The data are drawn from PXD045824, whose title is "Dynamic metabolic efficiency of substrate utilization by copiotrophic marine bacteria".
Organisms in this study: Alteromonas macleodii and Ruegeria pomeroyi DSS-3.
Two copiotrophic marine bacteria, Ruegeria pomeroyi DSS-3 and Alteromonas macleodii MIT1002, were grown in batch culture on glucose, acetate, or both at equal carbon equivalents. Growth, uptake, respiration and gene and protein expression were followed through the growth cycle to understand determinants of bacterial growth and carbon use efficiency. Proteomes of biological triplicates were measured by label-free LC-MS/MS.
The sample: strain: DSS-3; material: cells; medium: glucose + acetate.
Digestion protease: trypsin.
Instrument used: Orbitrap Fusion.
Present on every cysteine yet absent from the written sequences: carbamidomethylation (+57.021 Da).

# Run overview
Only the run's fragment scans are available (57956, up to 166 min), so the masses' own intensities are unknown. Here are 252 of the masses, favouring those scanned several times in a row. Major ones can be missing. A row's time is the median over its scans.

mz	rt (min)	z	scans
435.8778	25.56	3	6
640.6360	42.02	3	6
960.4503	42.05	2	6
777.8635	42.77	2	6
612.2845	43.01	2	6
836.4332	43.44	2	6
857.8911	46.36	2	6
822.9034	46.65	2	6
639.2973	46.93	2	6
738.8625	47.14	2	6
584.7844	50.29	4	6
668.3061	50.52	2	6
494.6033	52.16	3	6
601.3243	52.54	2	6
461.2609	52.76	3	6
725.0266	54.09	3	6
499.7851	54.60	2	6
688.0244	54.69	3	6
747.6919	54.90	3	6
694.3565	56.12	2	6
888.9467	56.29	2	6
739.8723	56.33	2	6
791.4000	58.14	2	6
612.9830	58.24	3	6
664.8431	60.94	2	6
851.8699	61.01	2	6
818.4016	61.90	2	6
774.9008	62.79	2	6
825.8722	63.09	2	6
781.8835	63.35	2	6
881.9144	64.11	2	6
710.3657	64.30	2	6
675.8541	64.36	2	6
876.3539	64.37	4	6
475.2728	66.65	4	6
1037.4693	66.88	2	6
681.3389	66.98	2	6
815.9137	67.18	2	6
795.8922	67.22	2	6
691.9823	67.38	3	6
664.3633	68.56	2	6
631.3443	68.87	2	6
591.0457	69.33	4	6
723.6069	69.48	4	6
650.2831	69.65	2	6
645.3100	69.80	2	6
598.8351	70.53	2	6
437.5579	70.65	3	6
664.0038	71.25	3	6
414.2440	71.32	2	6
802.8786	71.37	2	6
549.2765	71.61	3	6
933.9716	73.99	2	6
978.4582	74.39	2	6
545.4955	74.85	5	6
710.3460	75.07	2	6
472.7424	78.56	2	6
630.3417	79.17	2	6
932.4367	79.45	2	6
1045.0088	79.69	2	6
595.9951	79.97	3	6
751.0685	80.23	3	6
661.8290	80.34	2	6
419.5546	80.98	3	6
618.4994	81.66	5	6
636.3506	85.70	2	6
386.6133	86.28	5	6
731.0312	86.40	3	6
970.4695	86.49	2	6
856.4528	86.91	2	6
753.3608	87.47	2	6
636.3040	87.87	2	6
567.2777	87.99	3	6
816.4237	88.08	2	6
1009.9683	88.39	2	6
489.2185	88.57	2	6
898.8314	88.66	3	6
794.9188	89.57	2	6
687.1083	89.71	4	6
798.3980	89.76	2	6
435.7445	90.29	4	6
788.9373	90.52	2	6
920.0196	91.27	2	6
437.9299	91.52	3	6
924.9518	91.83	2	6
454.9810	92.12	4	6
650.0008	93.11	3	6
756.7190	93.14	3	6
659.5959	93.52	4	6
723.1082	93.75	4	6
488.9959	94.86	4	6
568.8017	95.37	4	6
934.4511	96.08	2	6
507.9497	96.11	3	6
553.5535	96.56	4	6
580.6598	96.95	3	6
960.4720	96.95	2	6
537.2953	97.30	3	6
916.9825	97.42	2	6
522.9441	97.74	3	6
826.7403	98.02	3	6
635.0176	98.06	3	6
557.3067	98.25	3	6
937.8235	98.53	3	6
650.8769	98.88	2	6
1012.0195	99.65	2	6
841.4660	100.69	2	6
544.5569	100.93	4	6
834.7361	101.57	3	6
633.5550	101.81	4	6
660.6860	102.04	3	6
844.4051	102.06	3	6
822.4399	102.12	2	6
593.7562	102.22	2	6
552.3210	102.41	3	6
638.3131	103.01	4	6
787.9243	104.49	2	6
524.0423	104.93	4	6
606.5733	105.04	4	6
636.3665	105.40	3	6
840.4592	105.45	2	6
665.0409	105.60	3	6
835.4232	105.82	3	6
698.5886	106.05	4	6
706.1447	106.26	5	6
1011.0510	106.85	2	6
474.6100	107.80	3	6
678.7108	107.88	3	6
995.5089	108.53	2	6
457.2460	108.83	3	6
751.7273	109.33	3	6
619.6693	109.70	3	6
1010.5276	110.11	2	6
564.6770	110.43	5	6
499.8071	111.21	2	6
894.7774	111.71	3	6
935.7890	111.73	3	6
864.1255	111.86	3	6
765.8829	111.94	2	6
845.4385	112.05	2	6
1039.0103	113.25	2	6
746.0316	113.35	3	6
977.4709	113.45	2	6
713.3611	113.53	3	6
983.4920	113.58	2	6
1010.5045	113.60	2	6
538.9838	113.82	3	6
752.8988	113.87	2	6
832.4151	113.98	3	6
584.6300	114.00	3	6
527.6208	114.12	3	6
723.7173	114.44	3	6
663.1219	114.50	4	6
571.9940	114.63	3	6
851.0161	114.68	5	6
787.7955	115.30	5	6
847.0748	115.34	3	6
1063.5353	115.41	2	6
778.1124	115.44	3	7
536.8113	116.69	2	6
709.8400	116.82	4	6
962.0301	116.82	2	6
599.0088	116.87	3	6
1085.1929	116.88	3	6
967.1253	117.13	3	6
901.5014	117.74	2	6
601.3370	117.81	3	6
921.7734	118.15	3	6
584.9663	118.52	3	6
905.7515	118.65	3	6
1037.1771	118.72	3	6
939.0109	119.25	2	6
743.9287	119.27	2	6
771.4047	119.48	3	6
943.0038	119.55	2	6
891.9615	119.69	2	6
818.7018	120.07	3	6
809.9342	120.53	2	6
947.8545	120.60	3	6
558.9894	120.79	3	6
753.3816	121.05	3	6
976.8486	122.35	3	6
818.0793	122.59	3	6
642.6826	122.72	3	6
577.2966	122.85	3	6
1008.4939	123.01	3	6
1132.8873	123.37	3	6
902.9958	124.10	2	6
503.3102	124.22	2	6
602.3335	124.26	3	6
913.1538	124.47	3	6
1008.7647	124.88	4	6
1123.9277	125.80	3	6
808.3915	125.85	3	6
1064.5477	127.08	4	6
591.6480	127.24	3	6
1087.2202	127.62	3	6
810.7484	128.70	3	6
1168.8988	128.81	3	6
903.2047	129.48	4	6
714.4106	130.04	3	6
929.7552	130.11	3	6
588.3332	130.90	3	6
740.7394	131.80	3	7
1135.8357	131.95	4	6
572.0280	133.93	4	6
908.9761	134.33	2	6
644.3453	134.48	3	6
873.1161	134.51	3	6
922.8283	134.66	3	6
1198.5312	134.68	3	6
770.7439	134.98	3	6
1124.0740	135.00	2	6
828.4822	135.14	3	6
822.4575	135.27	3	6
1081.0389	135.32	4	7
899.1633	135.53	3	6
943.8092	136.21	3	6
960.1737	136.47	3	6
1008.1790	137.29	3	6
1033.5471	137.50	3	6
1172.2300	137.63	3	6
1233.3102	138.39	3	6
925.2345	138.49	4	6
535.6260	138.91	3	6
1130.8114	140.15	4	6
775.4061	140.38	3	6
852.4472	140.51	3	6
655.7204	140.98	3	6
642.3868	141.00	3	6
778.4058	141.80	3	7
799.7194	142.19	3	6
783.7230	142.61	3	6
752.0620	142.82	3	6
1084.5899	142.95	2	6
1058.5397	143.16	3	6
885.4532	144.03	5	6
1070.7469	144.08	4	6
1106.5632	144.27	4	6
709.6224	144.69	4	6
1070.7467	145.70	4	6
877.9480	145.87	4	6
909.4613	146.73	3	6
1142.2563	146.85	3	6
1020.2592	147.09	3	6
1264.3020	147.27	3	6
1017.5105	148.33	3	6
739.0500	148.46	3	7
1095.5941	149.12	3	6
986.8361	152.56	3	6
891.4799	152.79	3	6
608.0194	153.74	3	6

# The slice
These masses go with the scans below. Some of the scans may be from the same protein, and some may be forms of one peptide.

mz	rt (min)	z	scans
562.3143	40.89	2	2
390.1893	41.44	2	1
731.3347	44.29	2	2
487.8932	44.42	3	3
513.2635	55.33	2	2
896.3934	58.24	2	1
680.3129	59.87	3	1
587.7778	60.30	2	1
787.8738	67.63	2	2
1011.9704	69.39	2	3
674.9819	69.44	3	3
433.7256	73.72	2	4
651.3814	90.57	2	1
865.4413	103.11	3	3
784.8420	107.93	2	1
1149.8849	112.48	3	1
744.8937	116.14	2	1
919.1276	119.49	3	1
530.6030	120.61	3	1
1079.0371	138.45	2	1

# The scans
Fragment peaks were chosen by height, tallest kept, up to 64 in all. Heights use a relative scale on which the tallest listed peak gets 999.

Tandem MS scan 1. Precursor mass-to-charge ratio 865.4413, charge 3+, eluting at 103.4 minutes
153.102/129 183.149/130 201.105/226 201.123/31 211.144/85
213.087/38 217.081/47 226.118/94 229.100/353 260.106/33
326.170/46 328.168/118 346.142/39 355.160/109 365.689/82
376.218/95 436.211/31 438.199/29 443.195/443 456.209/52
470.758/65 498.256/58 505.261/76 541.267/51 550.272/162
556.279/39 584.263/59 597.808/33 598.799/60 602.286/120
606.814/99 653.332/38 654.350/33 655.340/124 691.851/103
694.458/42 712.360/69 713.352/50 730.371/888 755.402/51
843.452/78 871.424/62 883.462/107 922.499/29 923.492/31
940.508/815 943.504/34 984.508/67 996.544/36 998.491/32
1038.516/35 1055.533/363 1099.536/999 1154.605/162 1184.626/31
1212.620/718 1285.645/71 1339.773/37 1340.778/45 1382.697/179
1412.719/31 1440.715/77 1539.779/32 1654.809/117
Leading candidate: TDQTRPTALDLPMVDPLPQETQK, very strong
Fragment ions:
- 183.149: internal LP-CO
- 201.105: internal PM-CO
- 211.144: internal LP
- 213.087: internal DP
- 217.081: b2+
- 226.118: internal PQ
- 229.100: internal PM
- 326.170: internal DLP
- 328.168: internal PMV
- 346.142: internal MVD
- 355.160: internal PQE
- 365.689: y6++
- 376.218: y3+
- 443.195: internal PMVD
- 456.209: internal PQET
- 470.758: y8++
- 498.256: internal PTALD
- 505.261: y4+
- 541.267: b10-H2O++
- 550.272: b10++
- 584.263: internal PQETQ
- 597.808: b11-H2O++
- 602.286: b5+
- 606.814: b11++
- 653.332: internal PMVDPL
- 655.340: b12++
- 691.851: y12++
- 712.360: y6-H2O+
- 713.352: y6-NH3+
- 730.371: y6+
- 843.452: y7+
- 871.424: b8+
- 922.499: y8-H2O+
- 940.508: y8+
- 984.508: b9+
- 1038.516: y9-NH3+
- 1055.533: y9+
- 1099.536: b10+
- 1154.605: y10+
- 1184.626: a11+
- 1212.620: b11+
- 1285.645: y11+
- 1382.697: y12+
- 1412.719: a13+
- 1440.715: b13+
- 1539.779: b14+
- 1654.809: b15+

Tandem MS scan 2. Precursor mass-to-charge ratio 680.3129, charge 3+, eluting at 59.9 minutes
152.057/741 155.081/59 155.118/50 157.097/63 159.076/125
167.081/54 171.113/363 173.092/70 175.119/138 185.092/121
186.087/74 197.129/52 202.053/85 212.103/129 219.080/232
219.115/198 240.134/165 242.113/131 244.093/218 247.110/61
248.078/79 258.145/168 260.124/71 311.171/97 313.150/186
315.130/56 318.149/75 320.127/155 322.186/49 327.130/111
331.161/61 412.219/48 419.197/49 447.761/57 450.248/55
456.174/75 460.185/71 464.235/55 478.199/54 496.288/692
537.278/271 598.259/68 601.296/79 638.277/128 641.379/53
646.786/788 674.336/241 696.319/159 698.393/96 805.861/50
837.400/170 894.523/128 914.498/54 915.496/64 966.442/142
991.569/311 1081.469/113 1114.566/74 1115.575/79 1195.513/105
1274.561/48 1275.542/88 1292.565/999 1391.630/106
Leading candidate: VASATAM(ox)VPNDEYHSQFR, very strong
Fragment ions:
- 155.081: internal AT-H2O
- 159.076: internal AS
- 171.113: b2+
- 173.092: internal AT
- 175.119: y1+
- 197.129: internal VP
- 212.103: internal PN
- 219.080: internal AM(ox)
- 219.115: internal M(ox)V-CO
- 240.134: b3-H2O+
- 242.113: internal SAT-H2O
- 247.110: internal M(ox)V
- 258.145: b3+
- 260.124: internal SAT
- 311.171: b4-H2O+
- 318.149: internal AM(ox)V
- 320.127: internal TAM(ox)
- 322.186: y2+
- 327.130: internal PND
- 331.161: internal ASAT
- 412.219: b5-H2O+
- 419.197: internal TAM(ox)V
- 450.248: y3+
- 456.174: internal PNDE
- 537.278: y4+
- 598.259: y9++
- 638.277: y10-NH3++
- 646.786: y10++
- 674.336: y5+
- 696.319: y11++
- 837.400: y6+
- 966.442: y7+
- 1081.469: y8+
- 1195.513: y9+
- 1274.561: y10-H2O+
- 1275.542: y10-NH3+
- 1292.565: y10+
- 1391.630: y11+

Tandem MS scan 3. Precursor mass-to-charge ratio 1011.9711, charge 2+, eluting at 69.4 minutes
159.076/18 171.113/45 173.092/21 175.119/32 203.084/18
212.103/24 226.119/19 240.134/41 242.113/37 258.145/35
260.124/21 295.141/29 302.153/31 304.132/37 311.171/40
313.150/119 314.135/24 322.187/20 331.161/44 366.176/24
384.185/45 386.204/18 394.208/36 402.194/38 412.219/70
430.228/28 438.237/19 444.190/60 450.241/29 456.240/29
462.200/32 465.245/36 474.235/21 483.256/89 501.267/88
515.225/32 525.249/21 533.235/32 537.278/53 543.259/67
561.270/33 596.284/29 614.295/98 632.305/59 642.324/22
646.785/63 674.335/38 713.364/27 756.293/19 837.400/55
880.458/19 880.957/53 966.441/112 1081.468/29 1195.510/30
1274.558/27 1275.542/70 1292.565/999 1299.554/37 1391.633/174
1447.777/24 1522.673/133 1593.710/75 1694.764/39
Compared with scan 2, the neutral mass is about 15.99 Da lighter. Shared peaks include that scan's y5+, y6+, y7+, y8+, y9+, y10+, y10++ and y11+.
Leading candidate: VASATAMVPNDEYHSQFR, very strong
Fragment ions:
- 159.076: internal AS
- 171.113: b2+
- 173.092: internal AT
- 175.119: y1+
- 203.084: internal AM
- 212.103: internal PN
- 240.134: b3-H2O+
- 242.113: internal SAT-H2O
- 258.145: b3+
- 260.124: internal SAT
- 302.153: internal AMV
- 304.132: internal TAM
- 311.171: b4-H2O+
- 322.187: y2+
- 331.161: internal ASAT
- 412.219: b5-H2O+
- 430.228: b5+
- 450.241: y3+
- 483.256: b6-H2O+
- 501.267: b6+
- 537.278: y4+
- 614.295: b7-H2O+
- 632.305: b7+
- 646.785: y10++
- 674.335: y5+
- 713.364: b8-H2O+
- 756.293: internal PNDEYH
- 837.400: y6+
- 966.441: y7+
- 1081.468: y8+
- 1195.510: y9+
- 1274.558: y10-H2O+
- 1275.542: y10-NH3+
- 1292.565: y10+
- 1391.633: y11+
- 1522.673: y12+
- 1593.710: y13+
- 1694.764: y14+

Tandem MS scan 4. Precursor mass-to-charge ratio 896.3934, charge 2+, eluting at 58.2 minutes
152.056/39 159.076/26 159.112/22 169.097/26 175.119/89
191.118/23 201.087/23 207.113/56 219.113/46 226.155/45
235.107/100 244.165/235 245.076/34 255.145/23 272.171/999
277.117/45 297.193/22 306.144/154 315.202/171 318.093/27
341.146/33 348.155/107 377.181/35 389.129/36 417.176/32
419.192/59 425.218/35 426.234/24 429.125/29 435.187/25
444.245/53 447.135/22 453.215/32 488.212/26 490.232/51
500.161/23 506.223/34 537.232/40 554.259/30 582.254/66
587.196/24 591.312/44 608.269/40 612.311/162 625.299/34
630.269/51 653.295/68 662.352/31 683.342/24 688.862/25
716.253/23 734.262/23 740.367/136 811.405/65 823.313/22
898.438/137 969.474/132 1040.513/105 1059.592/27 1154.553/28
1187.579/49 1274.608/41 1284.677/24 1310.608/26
Leading candidate: ASDDESFAASAGAPQDPR, very strong
Fragment ions:
- 159.076: b2+
- 169.097: internal AP
- 175.119: y1+
- 191.118: internal FA-CO
- 207.113: internal SF-CO
- 219.113: internal FA
- 235.107: internal SF
- 245.076: internal DE
- 255.145: y2-NH3+
- 272.171: y2+
- 306.144: internal SFA
- 318.093: internal SDD
- 341.146: internal PQD
- 377.181: internal SFAA
- 389.129: b4+
- 435.187: internal ESFA
- 447.135: internal SDDE
- 500.161: b5-H2O+
- 587.196: b6-H2O+
- 612.311: y5+
- 683.342: y6+
- 734.262: b7-H2O+
- 740.367: y7+
- 811.405: y8+
- 823.313: b8+
- 898.438: y9+
- 969.474: y10+
- 1040.513: y11+
- 1187.579: y12+
- 1274.608: y13+

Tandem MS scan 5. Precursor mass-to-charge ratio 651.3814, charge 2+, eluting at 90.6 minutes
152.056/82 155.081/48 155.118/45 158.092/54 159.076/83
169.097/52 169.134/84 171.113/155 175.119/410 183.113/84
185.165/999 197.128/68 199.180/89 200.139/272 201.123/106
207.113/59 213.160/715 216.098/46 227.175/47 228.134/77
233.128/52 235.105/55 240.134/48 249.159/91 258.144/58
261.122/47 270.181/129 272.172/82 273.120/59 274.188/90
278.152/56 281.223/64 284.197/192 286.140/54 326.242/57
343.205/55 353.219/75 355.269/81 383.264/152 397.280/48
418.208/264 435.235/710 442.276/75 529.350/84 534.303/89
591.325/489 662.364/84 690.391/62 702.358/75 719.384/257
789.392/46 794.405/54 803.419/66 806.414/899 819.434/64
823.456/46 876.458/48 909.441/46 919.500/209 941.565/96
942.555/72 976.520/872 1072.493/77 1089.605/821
Leading candidate: LVLGLSQGVPYR, very strong
Fragment ions:
- 158.092: y1-NH3+
- 169.134: internal VP-CO
- 171.113: internal LG
- 175.119: y1+
- 183.113: internal LS-H2O
- 185.165: a2+
- 197.128: internal VP
- 201.123: internal LS
- 213.160: b2+
- 216.098: internal SQ
- 233.128: internal PY-CO
- 240.134: internal GLS-H2O
- 258.144: internal GLS
- 261.122: internal PY
- 270.181: internal VLG
- 273.120: internal SQG
- 284.197: internal LGL
- 326.242: b3+
- 355.269: a4+
- 383.264: b4+
- 418.208: y3-NH3+
- 435.235: y3+
- 534.303: y4+
- 591.325: y5+
- 702.358: y6-NH3+
- 719.384: y6+
- 789.392: y7-NH3+
- 806.414: y7+
- 919.500: y8+
- 976.520: y9+
- 1089.605: y10+

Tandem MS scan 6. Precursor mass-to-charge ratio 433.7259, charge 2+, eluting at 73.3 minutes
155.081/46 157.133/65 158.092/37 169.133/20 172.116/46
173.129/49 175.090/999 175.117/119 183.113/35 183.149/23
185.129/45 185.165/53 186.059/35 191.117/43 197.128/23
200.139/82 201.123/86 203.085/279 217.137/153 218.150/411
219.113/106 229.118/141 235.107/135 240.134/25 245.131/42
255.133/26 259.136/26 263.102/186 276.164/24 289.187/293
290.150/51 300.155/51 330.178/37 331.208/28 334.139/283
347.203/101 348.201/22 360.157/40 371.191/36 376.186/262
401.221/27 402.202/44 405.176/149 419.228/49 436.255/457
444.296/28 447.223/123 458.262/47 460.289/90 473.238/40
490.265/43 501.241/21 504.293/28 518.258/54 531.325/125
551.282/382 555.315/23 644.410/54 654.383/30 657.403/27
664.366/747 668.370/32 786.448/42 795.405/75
Leading candidate: AMLDFAAK, very strong
Fragment ions:
- 175.090: a2+
- 191.117: internal FA-CO
- 200.139: y2-H2O+
- 201.123: y2-NH3+
- 203.085: b2+
- 217.137: internal ML-CO
- 218.150: y2+
- 219.113: internal FA
- 229.118: internal LD
- 235.107: internal DF-CO
- 245.131: internal ML
- 263.102: internal DF
- 289.187: y3+
- 290.150: internal FAA
- 334.139: internal DFA
- 360.157: internal MLD
- 376.186: internal LDF
- 405.176: internal DFAA
- 419.228: y4-NH3+
- 436.255: y4+
- 447.223: internal LDFA
- 551.282: y5+
- 664.366: y6+
- 795.405: y7+
Probably co-isolated: SLKEPVLAIATR, charge 3, m/z 433.27; its peaks: y1+ 175.117, y2+ 276.164, y3+ 347.203, b4+ 458.262, y4+ 460.289, y5+ 531.325, b5+ 555.315, y6+ 644.410, b6+ 654.383

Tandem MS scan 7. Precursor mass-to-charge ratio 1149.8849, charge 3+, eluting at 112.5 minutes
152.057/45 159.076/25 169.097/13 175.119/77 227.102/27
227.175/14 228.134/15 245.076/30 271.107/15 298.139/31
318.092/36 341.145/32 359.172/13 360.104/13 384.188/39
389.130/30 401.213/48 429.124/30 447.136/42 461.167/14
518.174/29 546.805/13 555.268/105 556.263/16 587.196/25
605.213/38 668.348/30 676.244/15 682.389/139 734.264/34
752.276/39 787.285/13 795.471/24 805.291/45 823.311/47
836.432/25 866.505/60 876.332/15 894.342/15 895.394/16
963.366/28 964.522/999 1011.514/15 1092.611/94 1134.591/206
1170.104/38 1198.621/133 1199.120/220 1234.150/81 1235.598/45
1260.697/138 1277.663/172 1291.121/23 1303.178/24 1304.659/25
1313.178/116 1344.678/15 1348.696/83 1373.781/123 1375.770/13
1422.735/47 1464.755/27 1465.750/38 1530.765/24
Against scan 4, the neutral mass is about 1655.86 Da heavier. The peaks in common include scan 4's b2+, b4+, b8+ and y1+.
Leading candidate: ASDDESFAASAGAPQDPRWDLPAPEALPALPER, very strong
Fragment ions:
- 159.076: b2+
- 169.097: internal AP
- 175.119: y1+
- 227.102: internal PE
- 245.076: internal DE
- 298.139: internal APE
- 318.092: internal SDD
- 341.145: internal PQD
- 360.104: internal DDE
- 384.188: y3-NH3+
- 389.130: b4+
- 401.213: y3+
- 447.136: internal SDDE
- 518.174: b5+
- 546.805: y10++
- 555.268: internal DPRW
- 587.196: b6-H2O+
- 605.213: b6+
- 668.348: internal PRWDL
- 682.389: y6+
- 734.264: b7-H2O+
- 752.276: b7+
- 795.471: y7+
- 805.291: b8-H2O+
- 823.311: b8+
- 866.505: y8+
- 876.332: b9-H2O+
- 894.342: b9+
- 963.366: b10-H2O+
- 964.522: y17++
- 1092.611: y10+
- 1134.591: y20++
- 1170.104: y21++
- 1198.621: y22++
- 1199.120: y22++ 13C
- 1234.150: y23++
- 1260.697: y12+
- 1277.663: y24++
- 1304.659: y25-NH3++
- 1313.178: y25++
- 1348.696: y26++
- 1373.781: y13+
- 1465.750: y28++

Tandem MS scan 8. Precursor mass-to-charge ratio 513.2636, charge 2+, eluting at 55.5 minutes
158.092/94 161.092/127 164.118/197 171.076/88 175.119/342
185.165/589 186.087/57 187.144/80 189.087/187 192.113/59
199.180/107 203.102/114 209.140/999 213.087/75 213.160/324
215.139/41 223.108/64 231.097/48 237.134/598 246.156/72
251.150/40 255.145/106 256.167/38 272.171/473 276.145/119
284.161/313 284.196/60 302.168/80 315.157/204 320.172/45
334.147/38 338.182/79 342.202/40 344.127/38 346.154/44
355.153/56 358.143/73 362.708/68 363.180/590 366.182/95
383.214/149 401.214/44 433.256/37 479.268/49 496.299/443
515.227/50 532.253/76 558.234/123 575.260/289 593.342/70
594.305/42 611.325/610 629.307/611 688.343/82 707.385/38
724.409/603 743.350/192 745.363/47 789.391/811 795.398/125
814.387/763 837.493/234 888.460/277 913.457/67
Leading candidate: HVTIPDMGR, very strong
Fragment ions:
- 158.092: y1-NH3+
- 175.119: y1+
- 209.140: a2+
- 231.097: y4-NH3++
- 237.134: b2+
- 320.172: b3-H2O+
- 338.182: b3+
- 344.127: internal PDM
- 346.154: y3-NH3+
- 363.180: y3+
- 433.256: b4-H2O+
- 558.234: y5-NH3+
- 575.260: y5+
- 688.343: y6+
- 789.391: y7+
- 888.460: y8+
Probably co-isolated: LVANPMEPR, charge 2, m/z 513.77; its peaks: b2+ 213.160, y2+ 272.171, b3+ 284.196, y3+ 401.214, y4+ 532.253, y5+ 629.307, y6+ 743.350, y7+ 814.387, y8+ 913.457

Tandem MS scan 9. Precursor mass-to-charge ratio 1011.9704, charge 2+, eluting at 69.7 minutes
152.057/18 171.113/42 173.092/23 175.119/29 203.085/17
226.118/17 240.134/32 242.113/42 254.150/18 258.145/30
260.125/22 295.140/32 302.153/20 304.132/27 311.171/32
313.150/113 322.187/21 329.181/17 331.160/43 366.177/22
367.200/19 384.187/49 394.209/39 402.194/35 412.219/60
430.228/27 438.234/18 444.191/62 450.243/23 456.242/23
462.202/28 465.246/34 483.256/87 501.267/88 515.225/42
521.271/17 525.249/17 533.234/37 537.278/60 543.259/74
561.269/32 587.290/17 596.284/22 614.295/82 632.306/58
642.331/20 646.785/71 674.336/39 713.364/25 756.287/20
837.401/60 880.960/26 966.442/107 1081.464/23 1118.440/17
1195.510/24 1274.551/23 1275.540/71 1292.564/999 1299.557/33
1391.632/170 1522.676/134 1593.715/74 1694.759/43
Same precursor as scan 3 and at about the same time. The peaks in common include that scan's y8+, y9+, y10+, y10++, y11+, y12+, y13+ and y14+.
Leading candidate: VASATAMVPNDEYHSQFR, very strong
Fragment ions:
- 171.113: b2+
- 173.092: internal AT
- 175.119: y1+
- 203.085: internal AM
- 240.134: b3-H2O+
- 242.113: internal SAT-H2O
- 258.145: b3+
- 260.125: internal SAT
- 302.153: internal AMV
- 304.132: internal TAM
- 311.171: b4-H2O+
- 322.187: y2+
- 329.181: b4+
- 331.160: internal ASAT
- 412.219: b5-H2O+
- 430.228: b5+
- 450.243: y3+
- 483.256: b6-H2O+
- 501.267: b6+
- 537.278: y4+
- 614.295: b7-H2O+
- 632.306: b7+
- 646.785: y10++
- 674.336: y5+
- 713.364: b8-H2O+
- 837.401: y6+
- 966.442: y7+
- 1081.464: y8+
- 1195.510: y9+
- 1274.551: y10-H2O+
- 1275.540: y10-NH3+
- 1292.564: y10+
- 1391.632: y11+
- 1522.676: y12+
- 1593.715: y13+
- 1694.759: y14+

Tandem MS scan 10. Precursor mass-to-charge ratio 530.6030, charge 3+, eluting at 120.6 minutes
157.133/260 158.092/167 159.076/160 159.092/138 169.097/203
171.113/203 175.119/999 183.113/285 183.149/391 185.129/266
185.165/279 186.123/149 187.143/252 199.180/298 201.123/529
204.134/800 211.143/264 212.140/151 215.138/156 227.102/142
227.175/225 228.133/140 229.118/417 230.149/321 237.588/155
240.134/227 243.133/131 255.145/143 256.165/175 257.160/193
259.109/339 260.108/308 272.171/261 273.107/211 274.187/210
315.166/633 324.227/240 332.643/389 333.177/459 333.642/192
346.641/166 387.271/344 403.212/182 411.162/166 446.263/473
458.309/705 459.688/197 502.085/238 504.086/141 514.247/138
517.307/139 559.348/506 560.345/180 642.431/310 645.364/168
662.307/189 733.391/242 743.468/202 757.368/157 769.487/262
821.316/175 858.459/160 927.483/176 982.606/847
Leading candidate: not identified

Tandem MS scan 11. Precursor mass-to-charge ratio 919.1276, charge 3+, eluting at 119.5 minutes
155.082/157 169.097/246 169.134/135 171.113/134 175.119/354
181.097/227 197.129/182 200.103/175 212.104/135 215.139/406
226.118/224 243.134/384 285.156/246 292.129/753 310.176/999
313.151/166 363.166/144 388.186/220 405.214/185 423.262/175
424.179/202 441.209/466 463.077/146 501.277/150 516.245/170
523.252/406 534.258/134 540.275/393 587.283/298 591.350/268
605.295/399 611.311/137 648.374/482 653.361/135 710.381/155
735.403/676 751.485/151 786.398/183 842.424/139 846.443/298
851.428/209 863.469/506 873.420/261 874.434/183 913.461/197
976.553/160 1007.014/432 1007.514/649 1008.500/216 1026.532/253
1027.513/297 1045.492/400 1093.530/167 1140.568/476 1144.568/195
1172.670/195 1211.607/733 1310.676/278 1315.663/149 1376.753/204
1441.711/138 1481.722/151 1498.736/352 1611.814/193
Leading candidate: ELYQAPASNAVLGMVANYQSGPAIYK, very strong
Fragment ions:
- 155.082: internal GP
- 169.097: internal AP
- 171.113: internal AV
- 200.103: internal QA
- 215.139: a2+
- 226.118: internal GPA
- 243.134: b2+
- 285.156: internal NAV
- 292.129: internal YQ
- 310.176: y2+
- 313.151: internal SGPA
- 363.166: internal YQA
- 388.186: b3-H2O+
- 405.214: internal LYQ
- 423.262: y3+
- 441.209: internal PASNA
- 516.245: b4-H2O+
- 534.258: b4+
- 540.275: internal PASNAV
- 587.283: b5-H2O+
- 591.350: y5+
- 605.295: b5+
- 648.374: y6+
- 735.403: y7+
- 846.443: y8-NH3+
- 863.469: y8+
- 913.461: prec-NH3+++
- 1008.500: y9-H2O+
- 1026.532: y9+
- 1027.513: y20++
- 1045.492: b10+
- 1140.568: y10+
- 1144.568: b11+
- 1211.607: y11+
- 1310.676: y12+
- 1441.711: y13+
- 1481.722: y14-NH3+
- 1498.736: y14+
- 1611.814: y15+

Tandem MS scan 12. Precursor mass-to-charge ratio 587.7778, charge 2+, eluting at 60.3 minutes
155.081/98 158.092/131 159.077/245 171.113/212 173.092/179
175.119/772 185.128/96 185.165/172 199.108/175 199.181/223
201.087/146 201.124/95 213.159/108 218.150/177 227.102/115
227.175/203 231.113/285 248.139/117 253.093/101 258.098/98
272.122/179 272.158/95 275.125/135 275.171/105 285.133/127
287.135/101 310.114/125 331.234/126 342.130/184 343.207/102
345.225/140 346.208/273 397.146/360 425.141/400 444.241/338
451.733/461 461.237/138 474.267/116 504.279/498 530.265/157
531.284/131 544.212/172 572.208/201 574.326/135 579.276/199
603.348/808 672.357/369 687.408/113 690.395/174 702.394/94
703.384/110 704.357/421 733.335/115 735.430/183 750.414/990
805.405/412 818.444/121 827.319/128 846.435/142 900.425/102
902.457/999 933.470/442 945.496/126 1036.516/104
Leading candidate: DGDHFVSLER, very strong
Fragment ions:
- 158.092: y1-NH3+
- 175.119: y1+
- 287.135: y2-NH3+
- 310.114: internal GDH
- 397.146: a4+
- 425.141: b4+
- 444.241: y7++
- 504.279: y4+
- 530.265: y9++
- 544.212: a5+
- 572.208: b5+
- 603.348: y5+
- 750.414: y6+
Probably co-isolated: TGLPTTEEGLR, charge 2, m/z 587.31; its peaks: b2+ 159.077, b3+ 272.158, y3+ 345.225, y4+ 474.267, y6+ 704.357, y7+ 805.405, y8+ 902.457

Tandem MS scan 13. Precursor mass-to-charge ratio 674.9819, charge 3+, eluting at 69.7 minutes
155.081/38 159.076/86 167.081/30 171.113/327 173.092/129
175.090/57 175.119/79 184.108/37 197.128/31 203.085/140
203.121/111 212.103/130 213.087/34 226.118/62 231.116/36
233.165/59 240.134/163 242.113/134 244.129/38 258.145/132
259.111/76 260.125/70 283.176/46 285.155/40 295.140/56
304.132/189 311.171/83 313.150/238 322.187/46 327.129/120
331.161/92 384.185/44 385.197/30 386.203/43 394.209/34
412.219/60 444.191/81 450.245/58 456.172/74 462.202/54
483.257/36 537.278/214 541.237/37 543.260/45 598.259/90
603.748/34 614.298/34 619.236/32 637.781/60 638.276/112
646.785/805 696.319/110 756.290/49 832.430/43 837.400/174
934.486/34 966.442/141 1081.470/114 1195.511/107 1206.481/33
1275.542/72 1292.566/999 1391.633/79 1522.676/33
Same neutral mass as scan 9, in a different charge state and at about the same time. Recurring here: scan 9's y6+, y7+, y8+, y9+, y10+, y10++, y11+ and y12+.
Leading candidate: VASATAMVPNDEYHSQFR, very strong
Fragment ions:
- 155.081: internal AT-H2O
- 159.076: internal AS
- 171.113: b2+
- 173.092: internal AT
- 175.090: internal AM-CO
- 175.119: y1+
- 184.108: internal PN-CO
- 197.128: internal VP
- 203.085: internal AM
- 203.121: internal MV-CO
- 212.103: internal PN
- 226.118: internal ATA-H2O
- 231.116: internal MV
- 240.134: b3-H2O+
- 242.113: internal SAT-H2O
- 244.129: internal ATA
- 258.145: b3+
- 260.125: internal SAT
- 304.132: internal TAM
- 311.171: b4-H2O+
- 322.187: y2+
- 327.129: internal PND
- 331.161: internal ASAT
- 412.219: b5-H2O+
- 450.245: y3+
- 456.172: internal PNDE
- 483.257: b6-H2O+
- 537.278: y4+
- 541.237: y8++
- 598.259: y9++
- 614.298: b7-H2O+
- 619.236: internal PNDEY
- 637.781: y10-H2O++
- 638.276: y10-NH3++
- 646.785: y10++
- 696.319: y11++
- 756.290: internal PNDEYH
- 837.400: y6+
- 966.442: y7+
- 1081.470: y8+
- 1195.511: y9+
- 1275.542: y10-NH3+
- 1292.566: y10+
- 1391.633: y11+
- 1522.676: y12+

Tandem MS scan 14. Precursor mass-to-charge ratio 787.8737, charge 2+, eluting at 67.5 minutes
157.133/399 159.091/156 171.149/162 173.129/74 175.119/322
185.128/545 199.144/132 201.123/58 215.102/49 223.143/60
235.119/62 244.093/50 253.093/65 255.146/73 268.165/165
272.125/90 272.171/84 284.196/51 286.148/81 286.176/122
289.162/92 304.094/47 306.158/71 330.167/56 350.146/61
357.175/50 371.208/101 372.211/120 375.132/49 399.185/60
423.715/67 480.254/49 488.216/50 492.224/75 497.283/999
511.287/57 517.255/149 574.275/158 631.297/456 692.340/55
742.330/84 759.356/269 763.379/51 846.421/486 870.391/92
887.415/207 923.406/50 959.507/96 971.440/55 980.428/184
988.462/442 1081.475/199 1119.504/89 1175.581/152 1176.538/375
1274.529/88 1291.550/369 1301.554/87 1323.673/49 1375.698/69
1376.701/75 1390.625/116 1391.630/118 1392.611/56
Leading candidate: ALVDGMTQQGGPMNR, very strong
Fragment ions:
- 157.133: a2+
- 175.119: y1+
- 185.128: b2+
- 215.102: internal VD
- 272.125: internal VDG
- 284.196: b3+
- 289.162: y2+
- 304.094: internal DGM
- 517.255: y4+
- 574.275: y5+
- 631.297: y6+
- 742.330: y7-NH3+
- 759.356: y7+
- 870.391: y8-NH3+
- 887.415: y8+
- 971.440: y9-NH3+
- 988.462: y9+
- 1119.504: y10+
- 1274.529: y12-NH3+
- 1291.550: y12+
- 1390.625: y13+
- 1391.630: y13+ 13C
Probably co-isolated: AAMGYTGCATVGEMR, charge 2, m/z 787.84; its peaks: y2+ 306.158, y4+ 492.224, y6+ 692.340, y7+ 763.379, y8+ 923.406, y9+ 980.428, y10+ 1081.475, y12+ 1301.554

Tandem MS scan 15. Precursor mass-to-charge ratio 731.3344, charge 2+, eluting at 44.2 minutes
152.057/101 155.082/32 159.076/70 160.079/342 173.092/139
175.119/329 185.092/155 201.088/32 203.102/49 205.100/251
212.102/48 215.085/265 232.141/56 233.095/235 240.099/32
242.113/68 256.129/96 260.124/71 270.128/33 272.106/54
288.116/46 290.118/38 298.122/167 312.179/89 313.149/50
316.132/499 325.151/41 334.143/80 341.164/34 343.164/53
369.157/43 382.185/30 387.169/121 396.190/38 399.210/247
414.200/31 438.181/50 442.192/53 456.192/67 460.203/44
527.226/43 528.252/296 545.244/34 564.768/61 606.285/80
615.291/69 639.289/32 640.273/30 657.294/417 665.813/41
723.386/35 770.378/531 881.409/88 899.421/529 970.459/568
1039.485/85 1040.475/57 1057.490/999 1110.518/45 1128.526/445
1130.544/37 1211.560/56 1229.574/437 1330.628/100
Leading candidate: MTTASAEIEESHR, very strong
Fragment ions:
- 155.082: internal TA-H2O
- 159.076: internal AS
- 173.092: internal TA
- 175.119: y1+
- 185.092: internal TT-H2O
- 201.088: internal AE
- 203.102: internal TT
- 205.100: a2+
- 215.085: b2-H2O+
- 233.095: b2+
- 242.113: internal TAS-H2O
- 260.124: internal TAS
- 288.116: internal SAE
- 312.179: y2+
- 316.132: b3-H2O+
- 334.143: b3+
- 382.185: y3-NH3+
- 387.169: b4-H2O+
- 399.210: y3+
- 528.252: y4+
- 564.768: y10++
- 606.285: y11-H2O++
- 615.291: y11++
- 639.289: y5-H2O+
- 640.273: y5-NH3+
- 657.294: y5+
- 665.813: y12++
- 770.378: y6+
- 881.409: y7-H2O+
- 899.421: y7+
- 970.459: y8+
- 1039.485: y9-H2O+
- 1057.490: y9+
- 1110.518: y10-H2O+
- 1128.526: y10+
- 1211.560: y11-H2O+
- 1229.574: y11+
- 1330.628: y12+

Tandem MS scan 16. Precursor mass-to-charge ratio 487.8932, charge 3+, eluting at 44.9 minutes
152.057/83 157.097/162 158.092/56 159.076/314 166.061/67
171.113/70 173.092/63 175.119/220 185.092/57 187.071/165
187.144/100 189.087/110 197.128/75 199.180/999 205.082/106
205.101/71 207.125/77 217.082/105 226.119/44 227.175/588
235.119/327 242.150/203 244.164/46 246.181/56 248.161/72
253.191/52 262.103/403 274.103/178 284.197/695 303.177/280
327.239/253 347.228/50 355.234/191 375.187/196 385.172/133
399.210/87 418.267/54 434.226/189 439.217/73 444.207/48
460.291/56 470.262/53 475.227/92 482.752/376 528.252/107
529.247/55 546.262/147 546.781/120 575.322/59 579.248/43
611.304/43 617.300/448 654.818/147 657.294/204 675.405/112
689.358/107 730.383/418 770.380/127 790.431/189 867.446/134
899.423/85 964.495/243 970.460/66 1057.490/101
The same neutral mass as scan 15, in a different charge state. The peaks in common include scan 15's y1+, y3+, y4+, y5+, y6+, y7+, y8+ and y9+.
Leading candidate: MTTASAEIEESHR, strong
Fragment ions:
- 158.092: y1-NH3+
- 175.119: y1+
- 205.101: a2+
- 399.210: y3+
- 528.252: y4+
- 529.247: y9++
- 657.294: y5+
- 770.380: y6+
- 899.423: y7+
- 970.460: y8+
- 1057.490: y9+

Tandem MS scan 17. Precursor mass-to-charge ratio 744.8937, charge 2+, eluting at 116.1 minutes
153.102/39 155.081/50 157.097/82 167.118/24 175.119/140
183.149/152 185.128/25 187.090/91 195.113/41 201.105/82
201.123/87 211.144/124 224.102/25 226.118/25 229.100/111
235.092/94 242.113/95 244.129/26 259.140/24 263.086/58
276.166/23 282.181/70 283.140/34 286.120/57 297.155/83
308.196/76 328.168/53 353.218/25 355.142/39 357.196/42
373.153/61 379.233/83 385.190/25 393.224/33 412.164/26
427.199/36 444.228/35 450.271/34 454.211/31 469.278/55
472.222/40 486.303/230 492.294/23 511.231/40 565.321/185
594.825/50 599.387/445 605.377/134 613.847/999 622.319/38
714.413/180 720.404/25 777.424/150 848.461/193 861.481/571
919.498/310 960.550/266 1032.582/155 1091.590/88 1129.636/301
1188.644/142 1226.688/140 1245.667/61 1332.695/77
Leading candidate: GVSGPMVFDLPLTR, very strong
Fragment ions:
- 157.097: b2+
- 175.119: y1+
- 224.102: internal SGP-H2O
- 226.118: b3-H2O+
- 242.113: internal SGP
- 244.129: b3+
- 259.140: y2-NH3+
- 276.166: y2+
- 283.140: b4-H2O+
- 286.120: internal GPM
- 328.168: internal PMV
- 373.153: internal SGPM
- 385.190: internal GPMV
- 469.278: y4-NH3+
- 486.303: y4+
- 511.231: b6-H2O+
- 594.825: y10++
- 599.387: y5+
- 714.413: y6+
- 861.481: y7+
- 960.550: y8+
- 1091.590: y9+
- 1188.644: y10+
- 1245.667: y11+
- 1332.695: y12+

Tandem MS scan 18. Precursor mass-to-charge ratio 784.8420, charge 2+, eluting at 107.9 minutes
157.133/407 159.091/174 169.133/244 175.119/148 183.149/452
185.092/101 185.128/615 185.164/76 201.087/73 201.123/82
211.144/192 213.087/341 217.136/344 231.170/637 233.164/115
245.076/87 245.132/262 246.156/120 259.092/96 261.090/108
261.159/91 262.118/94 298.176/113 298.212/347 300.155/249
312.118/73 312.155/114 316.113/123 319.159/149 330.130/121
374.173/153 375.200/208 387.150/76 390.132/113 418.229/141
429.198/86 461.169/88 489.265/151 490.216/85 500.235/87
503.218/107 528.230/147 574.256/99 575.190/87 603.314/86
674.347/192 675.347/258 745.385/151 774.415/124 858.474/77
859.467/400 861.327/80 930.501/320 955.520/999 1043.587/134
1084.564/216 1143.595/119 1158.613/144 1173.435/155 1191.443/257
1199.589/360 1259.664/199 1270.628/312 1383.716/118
Leading candidate: LMEEAGDDTDGGFLV, very strong
Fragment ions:
- 217.136: a2+
- 231.170: y2+
- 245.132: b2+
- 374.173: b3+
- 503.218: b4+
- 574.256: b5+
- 861.327: b8+
- 1173.435: b12-H2O+
- 1191.443: b12+
Probably co-isolated: GVPISPFDGHGQPYHIAGSDASGIVWAVGDK, charge 4, m/z 784.39; its peaks: y3+ 319.159, y4+ 418.229, y5+ 489.265, y6+ 675.347, y7+ 774.415

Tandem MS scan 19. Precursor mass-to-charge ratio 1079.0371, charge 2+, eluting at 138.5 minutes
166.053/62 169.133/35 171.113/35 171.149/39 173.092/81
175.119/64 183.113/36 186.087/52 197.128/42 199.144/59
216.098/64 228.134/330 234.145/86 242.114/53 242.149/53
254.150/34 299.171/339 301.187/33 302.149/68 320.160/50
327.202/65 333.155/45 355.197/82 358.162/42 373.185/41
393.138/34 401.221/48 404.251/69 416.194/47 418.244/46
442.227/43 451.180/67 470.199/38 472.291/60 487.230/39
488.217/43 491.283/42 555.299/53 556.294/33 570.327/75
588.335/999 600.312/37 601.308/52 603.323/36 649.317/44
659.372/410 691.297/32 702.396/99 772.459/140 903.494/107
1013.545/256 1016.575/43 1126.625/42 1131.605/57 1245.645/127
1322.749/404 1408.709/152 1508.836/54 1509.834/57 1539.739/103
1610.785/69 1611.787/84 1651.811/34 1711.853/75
Leading candidate: LNAFTAMYNDLMLAPSGLSK, very strong
Fragment ions:
- 171.113: internal GL
- 173.092: internal TA
- 186.087: internal NA
- 228.134: b2+
- 234.145: y2+
- 242.114: internal PSG
- 299.171: b3+
- 302.149: internal AFT-H2O
- 320.160: internal AFT
- 333.155: internal NAF
- 355.197: internal PSGL
- 393.138: internal YND
- 404.251: y4+
- 442.227: internal PSGLS
- 491.283: y5+
- 570.327: y6-H2O+
- 588.335: y6+
- 600.312: b6-H2O+
- 659.372: y7+
- 772.459: y8+
- 903.494: y9+
- 1016.575: y10+
- 1131.605: y11+
- 1245.645: y12+
- 1408.709: y13+
- 1539.739: y14+
- 1610.785: y15+
- 1611.787: y15+ 13C
- 1711.853: y16+
Probably co-isolated: VVFSTDWPVIPVDVMPSLR, charge 2, m/z 1079.07; its peaks: y1+ 175.119, b2+ 199.144, y4+ 472.291, y5+ 603.323, b6+ 649.317, y6+ 702.396, y9+ 1013.545, y10+ 1126.625, y12+ 1322.749, y13+ 1508.836

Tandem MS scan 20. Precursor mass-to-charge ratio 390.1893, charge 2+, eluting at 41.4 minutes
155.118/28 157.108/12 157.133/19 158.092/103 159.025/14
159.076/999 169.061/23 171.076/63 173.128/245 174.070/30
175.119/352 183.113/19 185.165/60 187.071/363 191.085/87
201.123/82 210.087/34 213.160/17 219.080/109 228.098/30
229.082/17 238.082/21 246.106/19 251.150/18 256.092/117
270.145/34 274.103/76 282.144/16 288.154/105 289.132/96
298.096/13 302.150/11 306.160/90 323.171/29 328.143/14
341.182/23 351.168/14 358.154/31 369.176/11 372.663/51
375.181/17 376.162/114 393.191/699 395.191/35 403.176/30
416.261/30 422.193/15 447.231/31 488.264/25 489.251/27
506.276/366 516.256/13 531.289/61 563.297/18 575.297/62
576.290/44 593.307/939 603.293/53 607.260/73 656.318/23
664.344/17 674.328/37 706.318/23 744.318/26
Leading candidate: DASLSMR, very strong
Fragment ions:
- 157.108: y1-H2O+
- 158.092: y1-NH3+
- 159.076: a2+
- 169.061: b2-H2O+
- 173.128: internal SL-CO
- 175.119: y1+
- 183.113: internal SL-H2O
- 187.071: b2+
- 191.085: internal SM-CO
- 201.123: internal SL
- 219.080: internal SM
- 246.106: a3+
- 256.092: b3-H2O+
- 274.103: b3+
- 288.154: y5-H2O++
- 289.132: y2-NH3+
- 306.160: y2+
- 369.176: b4-H2O+
- 375.181: y3-H2O+
- 376.162: y3-NH3+
- 393.191: y3+
- 488.264: y4-H2O+
- 489.251: y4-NH3+
- 506.276: y4+
- 575.297: y5-H2O+
- 593.307: y5+
- 664.344: y6+

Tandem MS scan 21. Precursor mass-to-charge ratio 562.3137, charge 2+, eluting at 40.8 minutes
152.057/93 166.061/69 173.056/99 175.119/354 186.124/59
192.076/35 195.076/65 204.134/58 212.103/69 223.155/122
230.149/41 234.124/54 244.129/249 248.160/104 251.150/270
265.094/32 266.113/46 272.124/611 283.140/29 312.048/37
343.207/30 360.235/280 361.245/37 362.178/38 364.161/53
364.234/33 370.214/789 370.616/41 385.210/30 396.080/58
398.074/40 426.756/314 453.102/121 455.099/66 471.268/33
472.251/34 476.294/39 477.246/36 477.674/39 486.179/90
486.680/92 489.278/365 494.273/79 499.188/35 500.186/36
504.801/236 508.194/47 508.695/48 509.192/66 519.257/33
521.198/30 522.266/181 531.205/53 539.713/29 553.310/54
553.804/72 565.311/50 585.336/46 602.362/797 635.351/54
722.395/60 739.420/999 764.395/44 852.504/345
Leading candidate: DGVIHLEGKR, very strong
Fragment ions:
- 173.056: b2+
- 175.119: y1+
- 186.124: internal GK
- 223.155: internal IH-CO
- 244.129: a3+
- 251.150: internal IH
- 272.124: b3+
- 343.207: y3-NH3+
- 360.235: y3+
- 364.234: internal IHL
- 370.214: y6++
- 385.210: b4+
- 426.756: y7++
- 471.268: y4-H2O+
- 472.251: y4-NH3+
- 476.294: y8++
- 489.278: y4+
- 494.273: a5+
- 504.801: y9++
- 522.266: b5+
- 553.310: prec-H2O++
- 553.804: prec-NH3++
- 585.336: y5-NH3+
- 602.362: y5+
- 635.351: b6+
- 722.395: y6-NH3+
- 739.420: y6+
- 764.395: b7+
- 852.504: y7+

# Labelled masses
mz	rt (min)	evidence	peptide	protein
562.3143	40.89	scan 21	DGVIHLEGKR	fnrL
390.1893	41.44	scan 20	DASLSMR	fnrL
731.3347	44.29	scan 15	MTTASAEIEESHR	Alkylhydroperoxidase AhpD family core domain protein (Q5LM06)
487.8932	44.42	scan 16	MTTASAEIEESHR	Alkylhydroperoxidase AhpD family core domain protein (Q5LM06)
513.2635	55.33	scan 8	HVTIPDMGR	fnrL
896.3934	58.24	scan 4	ASDDESFAASAGAPQDPR	N-acetylmuramoyl-L-alanine amidase (Q5LQA5)
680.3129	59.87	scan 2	VASATAM(ox)VPNDEYHSQFR	Alkylhydroperoxidase AhpD family core domain protein (Q5LM06)
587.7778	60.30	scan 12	DGDHFVSLER	N-acetylmuramoyl-L-alanine amidase (Q5LQA5)
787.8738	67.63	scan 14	ALVDGMTQQGGPMNR	N-acetylmuramoyl-L-alanine amidase (Q5LQA5)
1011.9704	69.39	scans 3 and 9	VASATAMVPNDEYHSQFR	Alkylhydroperoxidase AhpD family core domain protein (Q5LM06)
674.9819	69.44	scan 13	VASATAMVPNDEYHSQFR	Alkylhydroperoxidase AhpD family core domain protein (Q5LM06)
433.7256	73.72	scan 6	AMLDFAAK	Alkylhydroperoxidase AhpD family core domain protein (Q5LM06)
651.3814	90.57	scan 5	LVLGLSQGVPYR	N-acetylmuramoyl-L-alanine amidase (Q5LQA5)
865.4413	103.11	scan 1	TDQTRPTALDLPMVDPLPQETQK	Alkylhydroperoxidase AhpD family core domain protein (Q5LM06)
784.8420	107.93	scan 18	LMEEAGDDTDGGFLV	fnrL
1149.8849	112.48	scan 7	ASDDESFAASAGAPQDPRWDLPAPEALPALPER	N-acetylmuramoyl-L-alanine amidase (Q5LQA5)
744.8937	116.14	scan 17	GVSGPMVFDLPLTR	fnrL
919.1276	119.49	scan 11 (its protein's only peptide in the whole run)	ELYQAPASNAVLGMVANYQSGPAIYK	Branched-chain amino acid ABC transporter, periplasmic branched-chain amino acid-binding protein (Q5LKS9) (rests on one peptide)
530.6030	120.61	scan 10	unlabelled	-
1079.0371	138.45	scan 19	LNAFTAMYNDLMLAPSGLSK	Alkylhydroperoxidase AhpD family core domain protein (Q5LM06)

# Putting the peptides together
- Scans 1, 2, 3, 6, 9, 13, 15, 16 and 19: 5 peptides of Alkylhydroperoxidase AhpD family core domain protein (SPO3757, Q5LM06). These scans cover residues 2-24, 50-69, 124-144 and 173-190 of its 190 residues.
- Scans 4, 5, 7, 12 and 14: 5 peptides of N-acetylmuramoyl-L-alanine amidase (SPO2588, Q5LQA5). These scans cover residues 45-56, 136-168, 224-233 and 323-337 of its 405 residues.
- Scans 8, 17, 18, 20 and 21: 5 peptides of Transcriptional activator protein FnrL (fnrL, Q5LMN2). These scans cover residues 170-190 and 214-247 of its 247 residues.